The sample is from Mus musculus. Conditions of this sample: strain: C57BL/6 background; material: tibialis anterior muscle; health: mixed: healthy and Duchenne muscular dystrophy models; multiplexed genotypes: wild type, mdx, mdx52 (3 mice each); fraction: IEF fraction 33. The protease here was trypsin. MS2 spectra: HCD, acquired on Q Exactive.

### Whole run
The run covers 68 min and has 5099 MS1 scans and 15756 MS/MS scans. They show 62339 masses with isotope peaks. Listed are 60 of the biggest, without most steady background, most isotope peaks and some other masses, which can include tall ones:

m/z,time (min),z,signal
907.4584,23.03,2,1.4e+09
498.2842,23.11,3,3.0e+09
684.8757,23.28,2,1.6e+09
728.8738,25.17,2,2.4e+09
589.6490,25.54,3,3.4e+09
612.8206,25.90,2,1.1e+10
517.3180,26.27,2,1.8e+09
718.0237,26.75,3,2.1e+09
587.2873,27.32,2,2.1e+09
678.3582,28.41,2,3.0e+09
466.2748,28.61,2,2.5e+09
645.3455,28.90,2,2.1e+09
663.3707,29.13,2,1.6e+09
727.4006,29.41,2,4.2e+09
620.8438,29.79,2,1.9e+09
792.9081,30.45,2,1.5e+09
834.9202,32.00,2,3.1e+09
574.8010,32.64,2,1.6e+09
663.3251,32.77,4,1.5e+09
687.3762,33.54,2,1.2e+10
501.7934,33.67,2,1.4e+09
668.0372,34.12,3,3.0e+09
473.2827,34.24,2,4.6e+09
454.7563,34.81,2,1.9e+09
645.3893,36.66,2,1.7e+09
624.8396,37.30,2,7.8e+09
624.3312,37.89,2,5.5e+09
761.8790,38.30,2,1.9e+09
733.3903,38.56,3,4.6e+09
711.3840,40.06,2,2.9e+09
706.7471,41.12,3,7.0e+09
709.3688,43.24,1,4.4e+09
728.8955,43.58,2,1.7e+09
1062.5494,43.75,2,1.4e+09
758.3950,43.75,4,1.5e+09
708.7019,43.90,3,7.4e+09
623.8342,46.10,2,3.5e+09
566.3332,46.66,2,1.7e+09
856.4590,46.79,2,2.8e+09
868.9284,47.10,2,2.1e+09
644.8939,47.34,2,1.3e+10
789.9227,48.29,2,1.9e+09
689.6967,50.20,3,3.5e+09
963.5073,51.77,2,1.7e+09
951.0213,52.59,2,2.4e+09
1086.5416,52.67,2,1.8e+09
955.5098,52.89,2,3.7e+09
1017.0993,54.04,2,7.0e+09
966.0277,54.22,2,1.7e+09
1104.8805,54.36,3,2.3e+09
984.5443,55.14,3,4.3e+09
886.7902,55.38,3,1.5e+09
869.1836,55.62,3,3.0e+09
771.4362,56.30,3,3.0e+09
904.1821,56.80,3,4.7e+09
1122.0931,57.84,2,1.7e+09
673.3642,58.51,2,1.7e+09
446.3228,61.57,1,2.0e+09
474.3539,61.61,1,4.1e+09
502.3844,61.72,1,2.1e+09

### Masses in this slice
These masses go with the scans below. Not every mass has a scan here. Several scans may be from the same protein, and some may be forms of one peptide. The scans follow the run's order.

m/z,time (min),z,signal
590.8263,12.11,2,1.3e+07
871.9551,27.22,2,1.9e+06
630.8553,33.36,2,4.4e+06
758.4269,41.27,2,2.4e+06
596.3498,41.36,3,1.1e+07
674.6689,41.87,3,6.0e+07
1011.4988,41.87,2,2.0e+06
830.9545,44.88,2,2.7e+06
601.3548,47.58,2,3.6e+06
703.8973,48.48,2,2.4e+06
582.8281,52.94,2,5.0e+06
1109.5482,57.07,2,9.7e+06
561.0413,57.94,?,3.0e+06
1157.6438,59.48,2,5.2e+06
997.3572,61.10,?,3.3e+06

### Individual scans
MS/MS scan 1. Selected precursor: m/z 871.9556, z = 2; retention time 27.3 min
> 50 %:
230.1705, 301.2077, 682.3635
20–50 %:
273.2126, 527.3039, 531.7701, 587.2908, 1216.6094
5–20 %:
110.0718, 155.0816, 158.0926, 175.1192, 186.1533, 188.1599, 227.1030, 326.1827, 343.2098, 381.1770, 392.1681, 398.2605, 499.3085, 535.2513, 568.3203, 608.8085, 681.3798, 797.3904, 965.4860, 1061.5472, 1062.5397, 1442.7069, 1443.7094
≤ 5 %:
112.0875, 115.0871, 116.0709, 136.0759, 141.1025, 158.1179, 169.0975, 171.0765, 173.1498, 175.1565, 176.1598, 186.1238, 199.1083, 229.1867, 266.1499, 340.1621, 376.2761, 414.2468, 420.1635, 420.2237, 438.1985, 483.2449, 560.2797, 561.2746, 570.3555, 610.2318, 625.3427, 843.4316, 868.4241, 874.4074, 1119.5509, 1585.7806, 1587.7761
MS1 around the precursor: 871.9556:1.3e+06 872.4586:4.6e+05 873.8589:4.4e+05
Peak annotations:
ion	m/z
y_1	175.1192
y_3	343.2098
y_4	414.2468
y_6	568.3203
y_7	625.3427
y_8	682.3635
y_9	797.3904
y_10	868.4241
y_11	965.4860
y_11²⁺	483.2449
y_12	1062.5397
y_12²⁺	531.7701
y_13	1119.5509
y_13²⁺	560.2797
y_14	1216.6094
y_14²⁺	608.8085
y_16	1442.7069
b_1	301.2077
b_2	398.2605
b_3	527.3039
b_5	681.3798
b_9	1061.5472
y_1-NH3	158.0926
y_3-NH3	326.1827
a_1	273.2126
a_3	499.3085
internal PA-CO	141.1025
internal PG	155.0816
internal PA	169.0975
internal PE-CO	199.1083
internal PE	227.1030
internal PPA	266.1499
internal PEPG	381.1770
internal PGPPA	420.2237
internal PPADG	438.1985
internal PGPPAD	535.2513
R-NH3 immonium	112.0875
tag ion	230.1705
y_16 M+1	1443.7094
Likeliest peptide: [TMT6plex]-APEPGPPADGGPGAPAR
How sure: 99%
From: Sorting nexin-18 (Snx18, Q91ZR2)

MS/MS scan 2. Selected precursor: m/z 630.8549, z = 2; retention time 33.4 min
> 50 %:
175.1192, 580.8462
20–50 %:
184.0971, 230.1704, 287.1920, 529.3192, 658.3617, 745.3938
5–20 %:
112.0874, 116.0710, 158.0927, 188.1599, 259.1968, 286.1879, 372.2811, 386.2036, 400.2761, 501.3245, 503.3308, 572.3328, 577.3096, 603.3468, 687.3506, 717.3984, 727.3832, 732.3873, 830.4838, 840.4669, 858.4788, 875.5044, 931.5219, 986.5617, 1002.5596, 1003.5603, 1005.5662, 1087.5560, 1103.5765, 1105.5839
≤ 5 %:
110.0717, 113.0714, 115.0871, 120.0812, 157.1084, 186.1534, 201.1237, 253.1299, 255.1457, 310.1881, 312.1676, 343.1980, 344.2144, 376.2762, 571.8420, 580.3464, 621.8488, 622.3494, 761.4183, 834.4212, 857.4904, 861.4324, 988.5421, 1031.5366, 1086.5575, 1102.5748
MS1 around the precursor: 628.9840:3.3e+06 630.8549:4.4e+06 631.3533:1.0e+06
Peak annotations:
ion	m/z
y_1	175.1192
y_4	603.3468
y_5	732.3873
y_6	861.4324
b_1	287.1920
b_2	400.2761
b_3	529.3192
b_4	658.3617
b_5	745.3938
b_6	858.4788
y_1-H2O	157.1084
y_1-NH3	158.0927
y_2-NH3	386.2036
b_5-H2O	727.3832
b_6-H2O	840.4669
a_1	259.1968
a_2	372.2811
a_3	501.3245
a_5	717.3984
a_6	830.4838
precursor-H2O²⁺	621.8488
internal SL	201.1237
R-NH3 immonium	112.0874
tag ion	230.1704
precursor-H2O²⁺ M+1	622.3494
Likeliest peptide: [TMT6plex]-GIEESLK[Succinyl]R
How sure: 90%
From: Hydroxyacyl-coenzyme A dehydrogenase, mitochondrial (Hadh, Q61425)

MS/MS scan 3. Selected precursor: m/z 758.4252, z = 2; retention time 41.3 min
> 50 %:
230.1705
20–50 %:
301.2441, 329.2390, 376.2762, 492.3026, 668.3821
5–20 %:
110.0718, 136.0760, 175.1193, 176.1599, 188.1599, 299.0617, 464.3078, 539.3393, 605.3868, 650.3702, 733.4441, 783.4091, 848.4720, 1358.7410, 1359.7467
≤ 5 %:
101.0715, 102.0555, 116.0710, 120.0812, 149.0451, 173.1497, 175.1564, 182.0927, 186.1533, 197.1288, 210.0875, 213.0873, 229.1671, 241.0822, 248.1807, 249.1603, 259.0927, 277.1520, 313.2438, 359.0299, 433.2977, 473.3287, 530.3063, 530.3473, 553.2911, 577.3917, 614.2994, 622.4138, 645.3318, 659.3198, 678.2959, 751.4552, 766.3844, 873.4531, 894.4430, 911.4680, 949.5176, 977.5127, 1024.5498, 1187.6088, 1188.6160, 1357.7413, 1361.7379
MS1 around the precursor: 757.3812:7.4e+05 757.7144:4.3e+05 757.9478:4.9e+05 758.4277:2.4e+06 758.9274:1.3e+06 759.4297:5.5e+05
Peak annotations:
ion	m/z
y_1	376.2762
y_2	539.3393
y_3	668.3821
y_4	783.4091
y_5	911.4680
y_6	1024.5498
y_7	1187.6088
b_1	329.2390
b_2	492.3026
b_3	605.3868
b_4	733.4441
b_5	848.4720
b_6	977.5127
y_3-H2O	650.3702
y_4-NH3	766.3844
y_5-NH3	894.4430
a_1	301.2441
a_2	464.3078
a_3	577.3917
a_6	949.5176
Q immonium	101.0715
E immonium	102.0555
Y immonium	136.0760
tag ion	230.1705
y_7 M+1	1188.6160
Likeliest peptide: [TMT6plex]-VYLQN[Deamidated]EYK[TMT6plex]
How sure: 99%
From: Leucine-rich PPR motif-containing protein, mitochondrial (Lrpprc, Q6PB66)

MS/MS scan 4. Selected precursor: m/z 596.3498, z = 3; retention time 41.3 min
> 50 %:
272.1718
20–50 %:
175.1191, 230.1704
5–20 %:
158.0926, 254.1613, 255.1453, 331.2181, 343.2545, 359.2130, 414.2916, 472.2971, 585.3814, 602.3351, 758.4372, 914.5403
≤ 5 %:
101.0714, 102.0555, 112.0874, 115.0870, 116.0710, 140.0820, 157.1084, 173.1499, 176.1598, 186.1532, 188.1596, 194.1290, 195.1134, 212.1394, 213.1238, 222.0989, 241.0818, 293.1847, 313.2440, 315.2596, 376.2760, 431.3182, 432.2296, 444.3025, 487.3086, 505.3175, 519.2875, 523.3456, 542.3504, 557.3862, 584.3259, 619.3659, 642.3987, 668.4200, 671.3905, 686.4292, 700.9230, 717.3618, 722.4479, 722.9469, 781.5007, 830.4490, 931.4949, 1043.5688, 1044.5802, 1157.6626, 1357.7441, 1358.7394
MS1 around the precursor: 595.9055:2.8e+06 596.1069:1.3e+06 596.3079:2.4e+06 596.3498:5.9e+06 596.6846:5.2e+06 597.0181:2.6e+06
Peak annotations:
ion	m/z
y_1	175.1191
y_2	272.1718
b_1	359.2130
b_2	472.2971
b_3	585.3814
b_4	686.4292
b_6	914.5403
b_8²⁺	700.9230
b_9²⁺	758.4372
y_1-H2O	157.1084
y_1-NH3	158.0926
y_2-H2O	254.1613
y_2-NH3	255.1453
b_4-H2O	668.4200
b_5-H2O	781.5007
a_1	331.2181
a_2	444.3025
a_3	557.3862
internal EK[TMT6plex]	487.3086
internal DEK[TMT6plex]-H2O	584.3259
internal DEK[TMT6plex]	602.3351
internal DEK[TMT6plex]D	717.3618
E immonium	102.0555
R-NH3 immonium	112.0874
tag ion	230.1704
Likeliest peptide: [TMT6plex]-ELLTLDEK[TMT6plex]DPR
How sure: 99%
From: Small ribosomal subunit protein uS4 (Rps9, Q6ZWN5)

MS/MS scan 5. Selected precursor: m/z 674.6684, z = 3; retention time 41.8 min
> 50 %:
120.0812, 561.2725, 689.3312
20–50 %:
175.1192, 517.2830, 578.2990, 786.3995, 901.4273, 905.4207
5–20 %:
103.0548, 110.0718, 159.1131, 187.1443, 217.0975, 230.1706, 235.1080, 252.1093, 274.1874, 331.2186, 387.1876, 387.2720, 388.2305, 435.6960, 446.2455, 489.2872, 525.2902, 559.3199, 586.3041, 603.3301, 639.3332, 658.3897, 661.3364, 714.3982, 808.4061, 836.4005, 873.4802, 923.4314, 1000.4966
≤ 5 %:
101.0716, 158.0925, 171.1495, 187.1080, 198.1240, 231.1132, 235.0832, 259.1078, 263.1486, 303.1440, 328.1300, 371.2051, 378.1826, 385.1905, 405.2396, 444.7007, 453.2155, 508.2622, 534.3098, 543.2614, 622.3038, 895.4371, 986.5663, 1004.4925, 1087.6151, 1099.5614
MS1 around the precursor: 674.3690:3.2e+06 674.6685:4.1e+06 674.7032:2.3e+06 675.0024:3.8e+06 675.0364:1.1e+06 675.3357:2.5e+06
Peak annotations:
ion	m/z
y_1	175.1192
y_2	274.1874
y_3	388.2305
y_4	525.2902
y_4²⁺	263.1486
y_5	639.3332
y_6	786.3995
y_7	901.4273
y_8	1000.4966
y_9	1099.5614
b_1	331.2186
b_2	446.2455
b_3	561.2725
b_4	689.3312
b_5	836.4005
b_6	923.4314
y_1-NH3	158.0925
y_3-NH3	371.2051
y_4-NH3	508.2622
y_5-NH3	622.3038
y_6-NH3²⁺	385.1905
b_3-H2O	543.2614
b_6-H2O	905.4207
b_7-H2O	1004.4925
a_4	661.3364
a_5	808.4061
a_6	895.4371
internal SV-CO	159.1131
internal SV	187.1080
internal FS-H2O	217.0975
internal FS	235.1080
internal NH	252.1093
Q immonium	101.0716
H immonium	110.0718
F immonium	120.0812
tag ion	230.1706
Likeliest peptide: [TMT6plex]-TDDQFSVVDFNHNVR
How sure: 99%
From: Inter-alpha-trypsin inhibitor heavy chain H2 (Itih2, Q61703)

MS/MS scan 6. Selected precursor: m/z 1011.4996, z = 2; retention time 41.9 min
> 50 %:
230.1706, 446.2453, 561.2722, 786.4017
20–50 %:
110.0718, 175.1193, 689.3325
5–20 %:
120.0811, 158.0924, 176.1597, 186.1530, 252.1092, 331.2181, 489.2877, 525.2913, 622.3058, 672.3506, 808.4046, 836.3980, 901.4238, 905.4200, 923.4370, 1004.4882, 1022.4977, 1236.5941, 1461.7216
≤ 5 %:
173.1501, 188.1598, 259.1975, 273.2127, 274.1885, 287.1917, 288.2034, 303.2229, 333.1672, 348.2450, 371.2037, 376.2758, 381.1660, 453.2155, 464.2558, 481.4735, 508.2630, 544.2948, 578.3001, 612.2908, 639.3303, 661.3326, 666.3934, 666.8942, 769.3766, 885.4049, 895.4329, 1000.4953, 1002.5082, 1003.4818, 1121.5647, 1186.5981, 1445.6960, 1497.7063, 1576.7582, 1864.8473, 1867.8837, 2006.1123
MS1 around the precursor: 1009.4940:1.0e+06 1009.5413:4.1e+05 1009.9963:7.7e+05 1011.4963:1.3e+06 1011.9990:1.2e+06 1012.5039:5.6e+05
Same neutral mass as scan 5, in a different charge state and at about the same time. Recurring here: scan 5's b_6, y_1, y_2, y_4, y_5, y_6, y_7 and y_8.
Peak annotations:
ion	m/z
y_1	175.1193
y_2	274.1885
y_4	525.2913
y_5	639.3303
y_6	786.4017
y_7	901.4238
y_8	1000.4953
y_10	1186.5981
y_12	1461.7216
y_13	1576.7582
b_1	331.2181
b_2	446.2453
b_3	561.2722
b_4	689.3325
b_5	836.3980
b_6	923.4370
b_7	1022.4977
b_8	1121.5647
b_9	1236.5941
b_11	1497.7063
y_1-NH3	158.0924
y_3-NH3	371.2037
y_4-NH3	508.2630
y_5-NH3	622.3058
y_6-NH3	769.3766
b_6-H2O	905.4200
b_7-H2O	1004.4882
a_1	303.2229
a_4	661.3326
a_5	808.4046
a_6	895.4329
internal NH	252.1092
H immonium	110.0718
F immonium	120.0811
tag ion	230.1706
Likeliest peptide: [TMT6plex]-TDDQFSVVDFNHNVR
How sure: 99%
From: Inter-alpha-trypsin inhibitor heavy chain H2 (Itih2, Q61703)

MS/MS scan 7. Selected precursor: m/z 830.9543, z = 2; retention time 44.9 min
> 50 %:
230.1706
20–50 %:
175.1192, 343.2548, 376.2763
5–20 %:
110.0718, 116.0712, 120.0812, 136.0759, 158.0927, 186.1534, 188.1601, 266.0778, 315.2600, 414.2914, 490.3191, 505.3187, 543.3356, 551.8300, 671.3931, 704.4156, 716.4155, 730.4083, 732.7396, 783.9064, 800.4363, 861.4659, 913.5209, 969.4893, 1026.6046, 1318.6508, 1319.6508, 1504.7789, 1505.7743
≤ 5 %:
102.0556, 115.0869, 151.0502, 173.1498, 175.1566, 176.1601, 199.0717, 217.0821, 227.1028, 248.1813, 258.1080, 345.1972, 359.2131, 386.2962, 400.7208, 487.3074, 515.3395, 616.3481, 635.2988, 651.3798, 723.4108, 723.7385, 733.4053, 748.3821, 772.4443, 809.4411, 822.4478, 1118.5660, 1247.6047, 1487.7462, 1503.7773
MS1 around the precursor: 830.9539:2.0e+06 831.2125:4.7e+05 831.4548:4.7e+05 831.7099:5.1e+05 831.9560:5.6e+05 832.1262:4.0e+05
Peak annotations:
ion	m/z
y_1	175.1192
y_5	635.2988
y_6	748.3821
y_7	861.4659
y_9	1118.5660
y_10	1247.6047
y_11	1318.6508
b_1	343.2548
b_2	414.2914
b_3	543.3356
b_4	671.3931
b_5	800.4363
b_6	913.5209
b_7	1026.6046
y_1-NH3	158.0927
a_1	315.2600
a_2	386.2962
a_3	515.3395
a_5	772.4443
E immonium	102.0556
tag ion	230.1706
y_11 M+1	1319.6508
Likeliest peptide: [TMT6plex]-LAEQELIETSE[Methyl]R
How sure: 45%
Also possible: [TMT6plex]-LAEQELIE[Methyl]TSER (45%)
From: Myosin-7 (Myh7, Q91Z83) (or a close relative)

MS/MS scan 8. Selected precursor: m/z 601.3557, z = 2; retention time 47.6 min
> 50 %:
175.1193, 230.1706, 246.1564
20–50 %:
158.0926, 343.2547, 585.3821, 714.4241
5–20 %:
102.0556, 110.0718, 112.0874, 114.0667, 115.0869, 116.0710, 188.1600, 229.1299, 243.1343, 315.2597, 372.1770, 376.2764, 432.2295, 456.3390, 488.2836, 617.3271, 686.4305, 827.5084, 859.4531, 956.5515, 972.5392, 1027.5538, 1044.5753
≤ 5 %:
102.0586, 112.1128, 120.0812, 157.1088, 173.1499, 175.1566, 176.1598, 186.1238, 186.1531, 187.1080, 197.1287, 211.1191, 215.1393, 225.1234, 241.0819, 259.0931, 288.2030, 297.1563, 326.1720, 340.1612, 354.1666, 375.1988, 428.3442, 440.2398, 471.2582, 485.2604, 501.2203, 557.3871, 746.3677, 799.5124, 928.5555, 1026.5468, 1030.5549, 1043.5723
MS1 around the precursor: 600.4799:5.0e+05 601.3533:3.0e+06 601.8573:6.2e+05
Peak annotations:
ion	m/z
y_1	175.1193
y_2	246.1564
y_3	375.1988
y_4	488.2836
y_5	617.3271
y_6	746.3677
y_7	859.4531
b_1	343.2547
b_2	456.3390
b_3	585.3821
b_4	714.4241
b_5	827.5084
b_6	956.5515
y_1-H2O	157.1088
y_1-NH3	158.0926
y_2-NH3	229.1299
y_4-NH3	471.2582
a_1	315.2597
a_2	428.3442
a_3	557.3871
a_4	686.4305
a_5	799.5124
a_6	928.5555
internal LE-CO	215.1393
internal LE-H2O	225.1234
internal EE-H2O	241.0819
internal LE	243.1343
internal EE	259.0931
internal LEE-H2O	354.1666
internal LEE	372.1770
internal LEEI	485.2604
internal EEIE	501.2203
E immonium	102.0556
R-NH3 immonium	112.0874
tag ion	230.1706
Likeliest peptide: [TMT6plex]-ILEEIEAR
How sure: 99%
From: Intron Large complex component GCFC2 (Gcfc2, Q8BKT3)

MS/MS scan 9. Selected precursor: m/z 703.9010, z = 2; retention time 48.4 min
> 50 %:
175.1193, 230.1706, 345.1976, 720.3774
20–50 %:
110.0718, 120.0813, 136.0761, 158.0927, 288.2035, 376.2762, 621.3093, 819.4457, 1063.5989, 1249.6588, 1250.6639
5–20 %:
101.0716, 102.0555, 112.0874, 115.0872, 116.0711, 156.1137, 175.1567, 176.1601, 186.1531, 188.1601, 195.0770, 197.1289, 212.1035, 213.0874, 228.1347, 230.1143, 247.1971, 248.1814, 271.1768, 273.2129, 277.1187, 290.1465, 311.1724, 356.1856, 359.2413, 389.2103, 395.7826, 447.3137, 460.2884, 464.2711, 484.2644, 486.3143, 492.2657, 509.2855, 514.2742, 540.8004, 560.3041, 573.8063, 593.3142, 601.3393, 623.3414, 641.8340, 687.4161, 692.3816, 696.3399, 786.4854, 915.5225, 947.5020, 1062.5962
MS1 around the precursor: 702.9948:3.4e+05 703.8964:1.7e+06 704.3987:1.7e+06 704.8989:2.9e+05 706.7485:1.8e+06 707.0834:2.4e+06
Peak annotations:
ion	m/z
y_1	175.1193
y_2	288.2035
y_3	359.2413
y_4	460.2884
y_6	687.4161
y_7	786.4854
y_8	915.5225
y_9	1062.5962
b_1	345.1976
b_2	492.2657
b_3	621.3093
b_4	720.3774
b_5	819.4457
b_6	947.5020
y_1-NH3	158.0927
y_2-NH3	271.1768
a_2	464.2711
a_3	593.3142
a_4	692.3816
internal QT-H2O	212.1035
internal VQ	228.1347
internal QT	230.1143
internal FE	277.1187
Q immonium	101.0716
E immonium	102.0555
R-NH3 immonium	112.0874
F immonium	120.0813
tag ion	230.1706
Likeliest peptide: [TMT6plex]-DFEVVQTALR
How sure: 90%
From: Integrator complex subunit 1 (Ints1, Q6P4S8)

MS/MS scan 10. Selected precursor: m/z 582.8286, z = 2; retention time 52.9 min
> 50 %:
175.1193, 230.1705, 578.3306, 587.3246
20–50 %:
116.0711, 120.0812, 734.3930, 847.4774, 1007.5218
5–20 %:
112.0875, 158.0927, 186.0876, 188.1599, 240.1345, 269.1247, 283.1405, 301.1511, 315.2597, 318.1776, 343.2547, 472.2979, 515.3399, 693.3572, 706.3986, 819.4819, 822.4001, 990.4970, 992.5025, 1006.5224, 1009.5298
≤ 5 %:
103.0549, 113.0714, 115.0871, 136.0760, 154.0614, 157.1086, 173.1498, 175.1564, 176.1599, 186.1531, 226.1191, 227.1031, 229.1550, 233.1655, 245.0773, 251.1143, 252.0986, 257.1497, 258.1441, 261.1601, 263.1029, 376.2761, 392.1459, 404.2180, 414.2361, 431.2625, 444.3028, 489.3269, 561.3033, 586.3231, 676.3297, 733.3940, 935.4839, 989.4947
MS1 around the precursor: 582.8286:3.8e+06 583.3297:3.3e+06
Peak annotations:
ion	m/z
y_1	175.1193
y_2	318.1776
y_3	431.2625
y_4	578.3306
y_5	693.3572
y_6	822.4001
b_1	343.2547
b_2	472.2979
b_3	587.3246
b_4	734.3930
b_5	847.4774
y_1-H2O	157.1086
y_1-NH3	158.0927
y_2-NH3	301.1511
y_3-NH3	414.2361
y_4-NH3	561.3033
y_5-NH3	676.3297
a_1	315.2597
a_2	444.3028
a_4	706.3986
a_5	819.4819
internal LE[Methyl]-CO	229.1550
internal FL-CO	233.1655
internal ED	245.0773
internal LE[Methyl]	257.1497
internal FL	261.1601
internal DF	263.1029
internal EDF	392.1459
internal FLE[Methyl]	404.2180
R-NH3 immonium	112.0875
F immonium	120.0812
tag ion	230.1705
Likeliest peptide: [TMT6plex]-IEDFLE[Methyl]R
How sure: 90%
From: Small ribosomal subunit protein uS4 (Rps9, Q6ZWN5)

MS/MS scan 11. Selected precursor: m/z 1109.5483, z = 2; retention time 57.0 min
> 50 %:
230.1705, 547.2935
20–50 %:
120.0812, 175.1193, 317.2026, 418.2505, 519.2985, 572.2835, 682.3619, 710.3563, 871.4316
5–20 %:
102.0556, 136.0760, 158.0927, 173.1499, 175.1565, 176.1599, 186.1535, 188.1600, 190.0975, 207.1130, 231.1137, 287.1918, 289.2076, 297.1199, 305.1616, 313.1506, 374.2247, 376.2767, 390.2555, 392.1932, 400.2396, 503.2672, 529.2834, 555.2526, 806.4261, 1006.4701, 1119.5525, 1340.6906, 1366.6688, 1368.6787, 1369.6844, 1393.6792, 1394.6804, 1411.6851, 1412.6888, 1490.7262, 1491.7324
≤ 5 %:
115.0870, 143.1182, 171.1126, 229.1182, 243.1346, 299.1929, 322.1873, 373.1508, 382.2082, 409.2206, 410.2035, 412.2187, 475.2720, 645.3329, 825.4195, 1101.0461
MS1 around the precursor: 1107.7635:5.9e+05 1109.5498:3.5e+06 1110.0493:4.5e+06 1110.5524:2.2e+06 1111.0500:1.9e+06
Peak annotations: none made
Likeliest peptide: not identified

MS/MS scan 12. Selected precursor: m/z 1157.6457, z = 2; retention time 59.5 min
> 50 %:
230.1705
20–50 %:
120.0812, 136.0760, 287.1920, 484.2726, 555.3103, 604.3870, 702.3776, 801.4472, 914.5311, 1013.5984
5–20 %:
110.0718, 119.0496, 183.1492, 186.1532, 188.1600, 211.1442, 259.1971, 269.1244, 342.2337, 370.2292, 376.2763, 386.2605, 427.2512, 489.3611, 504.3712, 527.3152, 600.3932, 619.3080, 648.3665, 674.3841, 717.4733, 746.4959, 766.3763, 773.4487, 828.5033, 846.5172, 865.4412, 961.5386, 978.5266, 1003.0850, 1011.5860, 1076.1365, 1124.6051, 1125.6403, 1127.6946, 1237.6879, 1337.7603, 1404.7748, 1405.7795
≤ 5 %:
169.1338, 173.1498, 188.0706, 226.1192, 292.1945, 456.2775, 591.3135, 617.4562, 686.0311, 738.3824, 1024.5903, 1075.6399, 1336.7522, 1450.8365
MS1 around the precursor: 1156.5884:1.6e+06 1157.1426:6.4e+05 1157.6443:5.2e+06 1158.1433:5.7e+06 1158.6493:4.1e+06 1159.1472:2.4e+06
Peak annotations:
ion	m/z
y_1	376.2763
y_2	604.3870
y_3	717.4733
y_4	846.5172
y_5	961.5386
y_6	1124.6051
y_7	1237.6879
y_8	1336.7522
b_1	287.1920
b_5	619.3080
b_6	766.3763
b_7	865.4412
b_8	978.5266
y_4-H2O	828.5033
b_2-CH4SO	370.2292
b_3-CH4SO	427.2512
b_4-CH4SO	484.2726
b_5-CH4SO	555.3103
b_6-CH4SO	702.3776
b_7-CH4SO	801.4472
b_8-CH4SO	914.5311
b_9-CH4SO	1013.5984
b_12-CH4SO	1404.7748
a_1	259.1971
a_5	591.3135
a_6	738.3824
precursor-CH4SO²⁺	1125.6403
F immonium	120.0812
Y immonium	136.0760
tag ion	230.1705
y_8 M+1	1337.7603
b_12-CH4SO M+1	1405.7795
Likeliest peptide: [TMT6plex]-GM[Oxidation]GGAFVLVLYDEIK[Succinyl]K[TMT6plex]
How sure: 70%
From: ADP/ATP translocase 1 (Slc25a4, P48962) (or a close relative), if the peptide is right

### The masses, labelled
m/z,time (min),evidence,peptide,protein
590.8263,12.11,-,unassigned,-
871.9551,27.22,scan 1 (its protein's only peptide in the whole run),[TMT6plex]-APEPGPPADGGPGAPAR,Snx18 (rests on one peptide)
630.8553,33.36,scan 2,[TMT6plex]-GIEESLK[Succinyl]R,Hadh
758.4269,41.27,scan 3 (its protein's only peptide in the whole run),[TMT6plex]-VYLQN[Deamidated]EYK[TMT6plex],Lrpprc (rests on one peptide)
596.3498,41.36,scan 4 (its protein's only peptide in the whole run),[TMT6plex]-ELLTLDEK[TMT6plex]DPR,Rps9 (rests on one peptide)
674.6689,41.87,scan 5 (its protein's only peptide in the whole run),[TMT6plex]-TDDQFSVVDFNHNVR,Itih2 (rests on one peptide)
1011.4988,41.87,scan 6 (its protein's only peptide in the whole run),[TMT6plex]-TDDQFSVVDFNHNVR,Itih2 (rests on one peptide)
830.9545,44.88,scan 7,[TMT6plex]-LAEQELIETSE[Methyl]R (site uncertain),Myh7 (or a close relative)
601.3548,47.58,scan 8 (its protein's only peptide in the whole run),[TMT6plex]-ILEEIEAR,Gcfc2 (rests on one peptide)
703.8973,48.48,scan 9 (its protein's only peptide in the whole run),[TMT6plex]-DFEVVQTALR,Ints1 (rests on one peptide)
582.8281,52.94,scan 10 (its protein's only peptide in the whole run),[TMT6plex]-IEDFLE[Methyl]R,Rps9 (rests on one peptide)
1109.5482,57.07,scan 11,unassigned,-
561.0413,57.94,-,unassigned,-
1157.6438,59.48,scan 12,[TMT6plex]-GM[Oxidation]GGAFVLVLYDEIK[Succinyl]K[TMT6plex] (uncertain),"Slc25a4 (or a close relative), if the peptide is right"
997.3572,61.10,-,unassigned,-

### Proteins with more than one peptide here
- Scans 4 and 10: 2 peptides of Small ribosomal subunit protein uS4 (Rps9, Q6ZWN5). These scans cover residues 59-69 and 102-108 of its 194 residues.